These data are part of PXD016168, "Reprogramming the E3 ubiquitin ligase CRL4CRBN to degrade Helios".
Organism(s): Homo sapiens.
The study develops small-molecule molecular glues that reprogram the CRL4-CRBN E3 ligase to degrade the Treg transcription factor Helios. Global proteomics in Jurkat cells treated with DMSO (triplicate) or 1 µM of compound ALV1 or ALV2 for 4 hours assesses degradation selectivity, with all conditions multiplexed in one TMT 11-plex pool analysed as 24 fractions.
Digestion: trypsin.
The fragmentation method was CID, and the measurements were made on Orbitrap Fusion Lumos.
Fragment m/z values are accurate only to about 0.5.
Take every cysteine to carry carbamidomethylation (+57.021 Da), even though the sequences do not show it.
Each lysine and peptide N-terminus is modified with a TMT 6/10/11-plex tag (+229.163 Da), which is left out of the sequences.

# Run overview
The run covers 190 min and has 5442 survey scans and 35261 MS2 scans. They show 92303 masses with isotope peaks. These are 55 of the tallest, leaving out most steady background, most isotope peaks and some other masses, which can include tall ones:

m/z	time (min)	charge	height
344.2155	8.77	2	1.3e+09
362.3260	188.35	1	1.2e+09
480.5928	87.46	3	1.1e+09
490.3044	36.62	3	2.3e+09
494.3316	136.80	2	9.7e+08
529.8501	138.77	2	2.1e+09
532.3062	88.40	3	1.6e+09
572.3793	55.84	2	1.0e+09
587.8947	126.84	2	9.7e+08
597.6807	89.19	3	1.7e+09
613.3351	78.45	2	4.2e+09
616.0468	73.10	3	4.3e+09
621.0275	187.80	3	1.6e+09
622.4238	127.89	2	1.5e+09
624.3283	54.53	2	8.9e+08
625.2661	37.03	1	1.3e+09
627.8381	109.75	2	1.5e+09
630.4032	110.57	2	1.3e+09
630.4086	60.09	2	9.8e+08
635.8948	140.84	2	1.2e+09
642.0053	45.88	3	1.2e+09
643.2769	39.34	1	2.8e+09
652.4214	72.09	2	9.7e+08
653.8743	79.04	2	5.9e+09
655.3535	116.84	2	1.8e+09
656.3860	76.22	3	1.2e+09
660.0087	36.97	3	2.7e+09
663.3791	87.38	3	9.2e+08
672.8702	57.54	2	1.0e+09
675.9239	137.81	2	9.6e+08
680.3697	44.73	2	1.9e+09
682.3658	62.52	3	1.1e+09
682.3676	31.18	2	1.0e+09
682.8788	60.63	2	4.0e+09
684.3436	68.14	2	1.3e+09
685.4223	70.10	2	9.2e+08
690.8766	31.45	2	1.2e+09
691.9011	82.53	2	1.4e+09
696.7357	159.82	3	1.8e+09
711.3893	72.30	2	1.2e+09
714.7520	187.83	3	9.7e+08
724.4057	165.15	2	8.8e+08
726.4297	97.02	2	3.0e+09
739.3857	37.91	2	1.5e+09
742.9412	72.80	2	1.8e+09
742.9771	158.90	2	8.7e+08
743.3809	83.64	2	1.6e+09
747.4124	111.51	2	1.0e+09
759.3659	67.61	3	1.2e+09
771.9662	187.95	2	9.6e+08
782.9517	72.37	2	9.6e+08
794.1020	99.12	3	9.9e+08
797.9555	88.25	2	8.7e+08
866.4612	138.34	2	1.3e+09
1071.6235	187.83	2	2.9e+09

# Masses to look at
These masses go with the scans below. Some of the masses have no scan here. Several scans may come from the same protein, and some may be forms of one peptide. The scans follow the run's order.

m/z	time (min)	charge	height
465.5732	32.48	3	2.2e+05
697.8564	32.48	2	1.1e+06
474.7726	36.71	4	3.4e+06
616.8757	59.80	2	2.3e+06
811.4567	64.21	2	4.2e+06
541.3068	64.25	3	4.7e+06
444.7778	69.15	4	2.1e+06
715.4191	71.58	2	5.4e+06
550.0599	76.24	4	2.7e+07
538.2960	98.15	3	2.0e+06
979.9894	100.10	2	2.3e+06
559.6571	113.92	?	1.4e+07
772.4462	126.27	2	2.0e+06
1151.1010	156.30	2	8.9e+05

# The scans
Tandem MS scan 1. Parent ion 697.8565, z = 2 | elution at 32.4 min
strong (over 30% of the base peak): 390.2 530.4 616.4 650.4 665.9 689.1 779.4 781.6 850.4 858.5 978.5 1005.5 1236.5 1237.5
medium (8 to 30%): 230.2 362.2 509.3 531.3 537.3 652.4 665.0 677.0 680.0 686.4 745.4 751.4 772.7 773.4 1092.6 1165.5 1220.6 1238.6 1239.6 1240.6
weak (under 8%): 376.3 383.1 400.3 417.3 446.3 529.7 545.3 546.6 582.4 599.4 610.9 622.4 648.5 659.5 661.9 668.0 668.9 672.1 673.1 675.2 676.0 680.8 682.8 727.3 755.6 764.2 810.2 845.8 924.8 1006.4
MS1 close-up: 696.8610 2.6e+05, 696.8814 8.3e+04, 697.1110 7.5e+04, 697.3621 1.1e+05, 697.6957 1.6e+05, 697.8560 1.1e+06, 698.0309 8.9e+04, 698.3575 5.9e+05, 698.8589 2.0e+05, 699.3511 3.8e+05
Explained peaks: y3 = 417.3; y4 = 545.3; y5 = 616.4; y6 = 745.4; y7 = 858.5; y8 = 1005.5; b1 = 390.2; b2 = 537.3; b3 = 650.4; b4 = 779.4; b5 = 850.4; b6 = 978.5; b7 = 1092.6; b8 = 1220.6; y3-NH3 = 400.3; y5-NH3 = 599.4; y6-H2O = 727.3; a1 = 362.2; a2 = 509.3; a3 = 622.4; a4 = 751.4; parent-H2O++ = 689.1; y8 isotope = 1006.4
Peptide call: CFIEAQNQR
Assignment confidence: 0.99
Protein: Tumor necrosis factor alpha-induced protein 3 (TNFAIP3, P21580)

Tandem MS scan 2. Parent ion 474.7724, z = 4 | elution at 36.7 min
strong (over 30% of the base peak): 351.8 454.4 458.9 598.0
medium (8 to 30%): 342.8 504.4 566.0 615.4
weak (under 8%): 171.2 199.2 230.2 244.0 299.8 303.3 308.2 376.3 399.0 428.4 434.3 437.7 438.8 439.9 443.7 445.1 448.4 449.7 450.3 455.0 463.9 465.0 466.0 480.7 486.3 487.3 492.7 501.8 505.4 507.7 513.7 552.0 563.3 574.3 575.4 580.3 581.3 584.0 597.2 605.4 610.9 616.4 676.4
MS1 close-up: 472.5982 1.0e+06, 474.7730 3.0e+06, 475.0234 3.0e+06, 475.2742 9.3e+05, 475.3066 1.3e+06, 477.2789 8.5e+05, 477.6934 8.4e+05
Explained peaks: y1 = 376.3; y2 = 504.4; y3 = 605.4; y4++ = 351.8; y8++ = 575.4; y9++ = 610.9; b8++ = 598.0; y2-NH3 = 487.3; y4-H2O++ = 342.8; y2 isotope = 505.4
Peptide call: WM[Oxidation]LAGRPHPTQK
Assignment confidence: 0.99
Protein: Acetyl-CoA carboxylase 1 (ACACA, Q13085)

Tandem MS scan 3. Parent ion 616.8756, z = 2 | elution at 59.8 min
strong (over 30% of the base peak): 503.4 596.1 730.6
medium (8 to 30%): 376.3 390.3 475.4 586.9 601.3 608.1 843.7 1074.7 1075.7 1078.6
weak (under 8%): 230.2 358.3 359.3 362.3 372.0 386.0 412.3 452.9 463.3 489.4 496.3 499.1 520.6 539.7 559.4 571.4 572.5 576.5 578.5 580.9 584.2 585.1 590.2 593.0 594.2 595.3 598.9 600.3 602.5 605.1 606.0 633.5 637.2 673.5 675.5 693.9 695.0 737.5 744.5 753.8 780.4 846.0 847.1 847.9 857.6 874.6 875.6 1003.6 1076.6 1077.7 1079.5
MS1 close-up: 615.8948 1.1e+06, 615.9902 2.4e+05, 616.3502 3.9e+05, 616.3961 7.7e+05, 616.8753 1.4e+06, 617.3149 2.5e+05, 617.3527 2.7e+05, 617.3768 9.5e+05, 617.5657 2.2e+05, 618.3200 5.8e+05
Explained peaks: y1 = 376.3; y2 = 489.4; y3 = 576.5; y4 = 633.5; y5 = 730.6; y6 = 843.7; b1 = 390.3; b2 = 503.4; b3 = 600.3; b5 = 744.5; b6 = 857.6; a1 = 362.3; a2 = 475.4; parent-H2O++ = 608.1
Peptide call: CIPGSIK
Assignment confidence: 0.99
Protein: Histone-lysine N-methyltransferase, H3 lysine-36 specific (NSD1, Q96L73)

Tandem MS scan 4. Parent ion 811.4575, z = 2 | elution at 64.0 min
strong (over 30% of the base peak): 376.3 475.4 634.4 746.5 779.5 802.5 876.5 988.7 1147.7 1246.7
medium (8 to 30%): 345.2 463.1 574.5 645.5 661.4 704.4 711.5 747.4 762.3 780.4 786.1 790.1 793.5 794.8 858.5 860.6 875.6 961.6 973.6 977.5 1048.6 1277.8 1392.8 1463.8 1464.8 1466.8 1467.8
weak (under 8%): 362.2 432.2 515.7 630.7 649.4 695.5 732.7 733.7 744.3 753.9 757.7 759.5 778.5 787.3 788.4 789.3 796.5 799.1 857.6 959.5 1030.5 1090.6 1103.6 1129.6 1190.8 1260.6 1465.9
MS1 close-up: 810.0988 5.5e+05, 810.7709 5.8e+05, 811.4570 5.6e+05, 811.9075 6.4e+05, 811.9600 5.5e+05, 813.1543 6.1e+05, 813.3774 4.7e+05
Explained peaks: y1 = 376.3; y2 = 475.4; y3 = 574.5; y4 = 645.5; y5 = 746.5; y6 = 875.6; y7 = 988.7; y8 = 1103.6; y9 = 1190.8; y10 = 1277.8; b1 = 345.2; b2 = 432.2; b4 = 634.4; b5 = 747.4; b6 = 876.5; b7 = 977.5; b8 = 1048.6; b9 = 1147.7; b10 = 1246.7; y6-H2O = 857.6; y10-NH3 = 1260.6; b6-H2O = 858.5; b7-H2O = 959.5; b8-H2O = 1030.5; b9-H2O = 1129.6; parent-H2O++ = 802.5
Peptide call: DSSDIETAVVK
Assignment confidence: 0.99
Protein: Histone-lysine N-methyltransferase, H3 lysine-36 specific (NSD1, Q96L73)

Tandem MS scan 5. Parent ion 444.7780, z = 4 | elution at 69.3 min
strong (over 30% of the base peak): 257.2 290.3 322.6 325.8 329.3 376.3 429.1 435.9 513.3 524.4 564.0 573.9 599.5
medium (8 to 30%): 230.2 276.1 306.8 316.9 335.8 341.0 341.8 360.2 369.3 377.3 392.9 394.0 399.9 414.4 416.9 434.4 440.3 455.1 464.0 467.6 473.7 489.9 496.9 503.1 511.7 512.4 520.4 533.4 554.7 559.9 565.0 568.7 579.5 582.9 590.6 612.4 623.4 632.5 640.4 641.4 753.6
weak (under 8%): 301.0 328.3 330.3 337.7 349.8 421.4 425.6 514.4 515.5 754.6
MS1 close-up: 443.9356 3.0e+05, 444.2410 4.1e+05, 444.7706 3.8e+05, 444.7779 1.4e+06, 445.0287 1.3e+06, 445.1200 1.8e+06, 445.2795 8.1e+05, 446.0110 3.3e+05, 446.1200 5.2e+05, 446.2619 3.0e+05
Explained peaks: y1 = 376.3; y2 = 513.3; y2++ = 257.2; y3 = 612.4; y6++ = 464.0; y7++ = 520.4; y8++ = 564.0; y9++ = 599.5; b1 = 329.3; b3 = 579.5; b3++ = 290.3; b4++ = 325.8; b5++ = 369.3; b7++ = 489.9; b8++ = 533.4; b9++ = 582.9; a2 = 414.4; b10++ or b4-H2O = 632.5; y1 isotope = 377.3; y2 isotope = 514.4
Peptide call: VLHASLQSVVHK
Assignment confidence: 0.99
Protein: Exosome complex component RRP42 (EXOSC7, Q15024)

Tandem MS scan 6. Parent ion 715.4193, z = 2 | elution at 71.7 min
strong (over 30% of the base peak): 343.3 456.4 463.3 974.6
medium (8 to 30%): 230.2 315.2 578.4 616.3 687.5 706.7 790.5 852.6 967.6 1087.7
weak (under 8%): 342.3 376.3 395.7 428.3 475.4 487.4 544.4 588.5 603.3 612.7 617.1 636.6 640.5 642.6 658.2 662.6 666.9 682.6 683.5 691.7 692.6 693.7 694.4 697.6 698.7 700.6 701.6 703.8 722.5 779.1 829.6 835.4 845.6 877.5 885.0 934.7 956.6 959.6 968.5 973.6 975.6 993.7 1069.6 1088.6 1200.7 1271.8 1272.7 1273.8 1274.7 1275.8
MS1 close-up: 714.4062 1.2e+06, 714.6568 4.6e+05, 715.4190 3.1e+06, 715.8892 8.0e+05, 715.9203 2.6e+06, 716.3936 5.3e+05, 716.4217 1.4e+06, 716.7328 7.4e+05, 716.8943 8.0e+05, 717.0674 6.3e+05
Explained peaks: y1 = 376.3; y2 = 463.3; y3 = 578.4; y5 = 790.5; y6 = 877.5; y7 = 974.6; y8 = 1087.7; y8++ = 544.4; b1 = 343.3; b2 = 456.4; b4 = 640.5; b6 = 852.6; b7 = 967.6; y7-H2O = 956.6; a1 = 315.2; a2 = 428.3; parent-H2O++ = 706.7; b7 isotope = 968.5; y7 isotope = 975.6; y8 isotope = 1088.6
Peptide call: IIPSPDDSK
Assignment confidence: 0.99
Protein: Phosphatidylinositide phosphatase SAC2 (INPP5F, Q9Y2H2)

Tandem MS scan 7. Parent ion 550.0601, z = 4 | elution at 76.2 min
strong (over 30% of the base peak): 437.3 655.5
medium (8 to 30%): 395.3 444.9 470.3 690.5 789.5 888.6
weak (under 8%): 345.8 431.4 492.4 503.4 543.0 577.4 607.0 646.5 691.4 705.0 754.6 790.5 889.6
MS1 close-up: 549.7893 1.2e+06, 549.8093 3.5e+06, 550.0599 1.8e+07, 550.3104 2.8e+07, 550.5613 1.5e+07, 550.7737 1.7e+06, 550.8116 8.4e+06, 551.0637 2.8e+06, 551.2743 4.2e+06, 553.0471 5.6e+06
Explained peaks: y9++ = 655.5; y9+++ = 437.3; y10++ = 705.0; y10+++ = 470.3; y11++ = 754.6; b3 = 577.4; b4 = 690.5; b4++ = 345.8; b5 = 789.5; b5++ = 395.3; b6 = 888.6; b6++ = 444.9; b4 isotope = 691.4; b5 isotope = 790.5; b6 isotope = 889.6
Peptide call: PSYLVVPQTGFHHEK
Assignment confidence: 0.99
Protein: Intermembrane lipid transfer protein VPS13C (VPS13C, Q709C8)

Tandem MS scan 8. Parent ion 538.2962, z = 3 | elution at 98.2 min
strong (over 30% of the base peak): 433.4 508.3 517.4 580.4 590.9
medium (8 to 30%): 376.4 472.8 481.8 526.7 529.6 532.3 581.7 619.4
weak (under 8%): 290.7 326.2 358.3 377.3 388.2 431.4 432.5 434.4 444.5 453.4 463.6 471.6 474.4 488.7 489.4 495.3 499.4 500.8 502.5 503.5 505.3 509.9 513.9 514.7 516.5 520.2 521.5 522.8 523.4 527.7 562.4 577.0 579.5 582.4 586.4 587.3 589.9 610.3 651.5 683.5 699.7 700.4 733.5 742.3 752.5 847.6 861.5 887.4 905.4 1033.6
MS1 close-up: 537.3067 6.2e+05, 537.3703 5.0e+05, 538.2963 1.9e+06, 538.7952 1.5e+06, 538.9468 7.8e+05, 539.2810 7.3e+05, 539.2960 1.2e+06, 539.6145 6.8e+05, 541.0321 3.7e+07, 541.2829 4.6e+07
Explained peaks: y1 = 376.4; y2 = 433.4; y3 = 580.4; y4 = 651.5; b4 = 586.4; b5 = 733.5; b6 = 861.5; b6++ = 431.4; b7++ = 481.8; b8 = 1033.6; b8++ = 517.4; b9++ = 590.9; b10++ = 619.4; y7-H2O++ = 505.3; b7-H2O++ = 472.8; b8-H2O++ = 508.3; b9-H2O++ = 581.7; parent-H2O+++ = 532.3; y1 isotope = 377.3; y2 isotope = 434.4
Peptide call: N[Deamidated]GPSFQTAFGK
Assignment confidence: 0.95
Protein: Intermembrane lipid transfer protein VPS13C (VPS13C, Q709C8)

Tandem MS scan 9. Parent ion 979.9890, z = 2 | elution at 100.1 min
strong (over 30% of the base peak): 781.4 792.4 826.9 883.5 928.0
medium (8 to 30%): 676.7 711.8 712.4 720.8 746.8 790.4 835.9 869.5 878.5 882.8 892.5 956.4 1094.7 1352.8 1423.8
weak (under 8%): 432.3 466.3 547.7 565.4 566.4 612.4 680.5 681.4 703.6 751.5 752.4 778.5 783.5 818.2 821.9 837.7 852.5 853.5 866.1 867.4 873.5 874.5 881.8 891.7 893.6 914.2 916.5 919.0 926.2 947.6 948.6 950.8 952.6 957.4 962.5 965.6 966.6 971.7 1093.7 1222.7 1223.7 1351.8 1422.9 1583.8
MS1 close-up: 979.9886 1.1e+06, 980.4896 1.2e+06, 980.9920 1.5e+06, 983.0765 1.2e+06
Explained peaks: b2 = 466.3; b3 = 565.4; b4 = 680.5; b5 = 751.5; b6 = 852.5; b7 = 965.6; b8 = 1093.7; b9 = 1222.7; b10 = 1351.8; b10++ = 676.7; b11 = 1422.9; b11++ = 711.8; b12++ = 792.4; b13++ = 835.9; b7-H2O = 947.6; b4 isotope = 681.4; b6 isotope = 853.5
Peptide call: HVVDATLQEEACSLAS
Assignment confidence: 0.99
Protein: Exosome complex component RRP42 (EXOSC7, Q15024)

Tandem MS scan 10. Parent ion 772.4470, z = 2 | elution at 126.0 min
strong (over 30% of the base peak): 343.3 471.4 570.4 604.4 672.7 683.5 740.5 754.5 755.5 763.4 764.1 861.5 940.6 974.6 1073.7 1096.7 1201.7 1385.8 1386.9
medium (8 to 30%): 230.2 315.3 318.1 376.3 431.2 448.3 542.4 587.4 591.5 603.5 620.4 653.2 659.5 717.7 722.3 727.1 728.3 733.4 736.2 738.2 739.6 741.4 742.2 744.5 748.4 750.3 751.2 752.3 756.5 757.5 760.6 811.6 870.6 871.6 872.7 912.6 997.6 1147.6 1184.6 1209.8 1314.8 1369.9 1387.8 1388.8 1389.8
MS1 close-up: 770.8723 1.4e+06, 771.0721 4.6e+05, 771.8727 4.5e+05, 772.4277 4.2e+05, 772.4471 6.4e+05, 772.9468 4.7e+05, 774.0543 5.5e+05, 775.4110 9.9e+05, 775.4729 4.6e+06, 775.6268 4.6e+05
Explained peaks: y3 = 448.3; y5 = 604.4; y6 = 733.4; y7 = 861.5; y8 = 974.6; y9 = 1073.7; y10 = 1201.7; b1 = 343.3; b2 = 471.4; b3 = 570.4; b4 = 683.5; b5 = 811.6; b6 = 940.6; b7 = 997.6; b8 = 1096.7; b9 = 1209.8; b10 = 1369.9; y2-NH3 = 318.1; y10-NH3 = 1184.6; a1 = 315.3; a3 = 542.4; a6 = 912.6; y3-NH3 or y7++ = 431.2; parent-H2O++ = 763.4
Peptide call: LQVLQEGVLCR
Assignment confidence: 0.99
Protein: Rhomboid domain-containing protein 3 (RHBDD3, Q9Y3P4)

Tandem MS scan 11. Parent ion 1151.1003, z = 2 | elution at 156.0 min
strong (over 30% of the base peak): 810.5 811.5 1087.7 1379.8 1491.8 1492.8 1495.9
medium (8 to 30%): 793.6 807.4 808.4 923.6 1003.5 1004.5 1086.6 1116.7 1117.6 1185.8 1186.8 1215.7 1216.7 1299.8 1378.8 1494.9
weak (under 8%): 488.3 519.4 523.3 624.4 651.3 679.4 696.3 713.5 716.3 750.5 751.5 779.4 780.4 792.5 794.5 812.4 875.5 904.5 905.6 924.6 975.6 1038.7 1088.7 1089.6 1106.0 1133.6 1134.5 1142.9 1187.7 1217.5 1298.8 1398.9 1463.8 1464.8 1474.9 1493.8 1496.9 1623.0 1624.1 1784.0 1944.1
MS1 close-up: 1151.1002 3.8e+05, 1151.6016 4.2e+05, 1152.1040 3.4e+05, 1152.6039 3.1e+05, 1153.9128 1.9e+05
Explained peaks: y4 = 488.3; y6 = 713.5; y7 = 810.5; y8 = 923.6; y9 = 1086.6; y10 = 1185.8; y11 = 1298.8; y13 = 1494.9; y14 = 1623.0; b2 = 519.4; b3 = 679.4; b4 = 807.4; b5 = 904.5; b6 = 1003.5; b7 = 1116.7; b8 = 1215.7; b9 = 1378.8; b10 = 1491.8; y7-H2O = 792.5; y7-NH3 = 793.6; b10-NH3 = 1474.9; a3 = 651.3; a4 = 779.4; a6 = 975.6; a10 = 1463.8; y7-NH3 isotope = 794.5; b4 isotope = 808.4; y7 isotope = 811.5; y8 isotope = 924.6; b6 isotope = 1004.5; b7 isotope = 1117.6
Peptide call: ECCQPVLVYIPPQAELR
Assignment confidence: 0.99
Protein: Acetyl-CoA carboxylase 1 (ACACA, Q13085)

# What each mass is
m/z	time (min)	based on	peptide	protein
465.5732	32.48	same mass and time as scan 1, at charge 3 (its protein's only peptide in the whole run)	CFIEAQNQR	TNFAIP3 (rests on one peptide)
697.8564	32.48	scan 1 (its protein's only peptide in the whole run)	CFIEAQNQR	TNFAIP3 (rests on one peptide)
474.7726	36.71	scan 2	WM[Oxidation]LAGRPHPTQK	ACACA
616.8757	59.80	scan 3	CIPGSIK	NSD1
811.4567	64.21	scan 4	DSSDIETAVVK	NSD1
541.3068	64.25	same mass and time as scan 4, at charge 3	DSSDIETAVVK	NSD1
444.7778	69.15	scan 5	VLHASLQSVVHK	EXOSC7
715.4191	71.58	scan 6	IIPSPDDSK	INPP5F
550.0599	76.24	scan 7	PSYLVVPQTGFHHEK	VPS13C
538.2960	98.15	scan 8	N[Deamidated]GPSFQTAFGK	VPS13C
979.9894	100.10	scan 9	HVVDATLQEEACSLAS	EXOSC7
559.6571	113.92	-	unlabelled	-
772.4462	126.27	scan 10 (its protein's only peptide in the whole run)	LQVLQEGVLCR	RHBDD3 (rests on one peptide)
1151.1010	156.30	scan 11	ECCQPVLVYIPPQAELR	ACACA

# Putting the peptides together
- Scans 2 and 11: 2 peptides of Acetyl-CoA carboxylase 1 (ACACA, Q13085). These scans cover residues 1936-1947 and 2073-2089 of its 2346 residues.
- Scans 3 and 4: 2 peptides of Histone-lysine N-methyltransferase, H3 lysine-36 specific (NSD1, Q96L73). These scans cover residues 442-448 and 848-858 of its 2696 residues.
- Scans 5 and 9: 2 peptides of Exosome complex component RRP42 (EXOSC7, Q15024). These scans cover residues 210-225 and 265-276 of its 291 residues.
- Scans 7 and 8: 2 peptides of Intermembrane lipid transfer protein VPS13C (VPS13C, Q709C8). These scans cover residues 696-710 and 1001-1011 of its 3753 residues.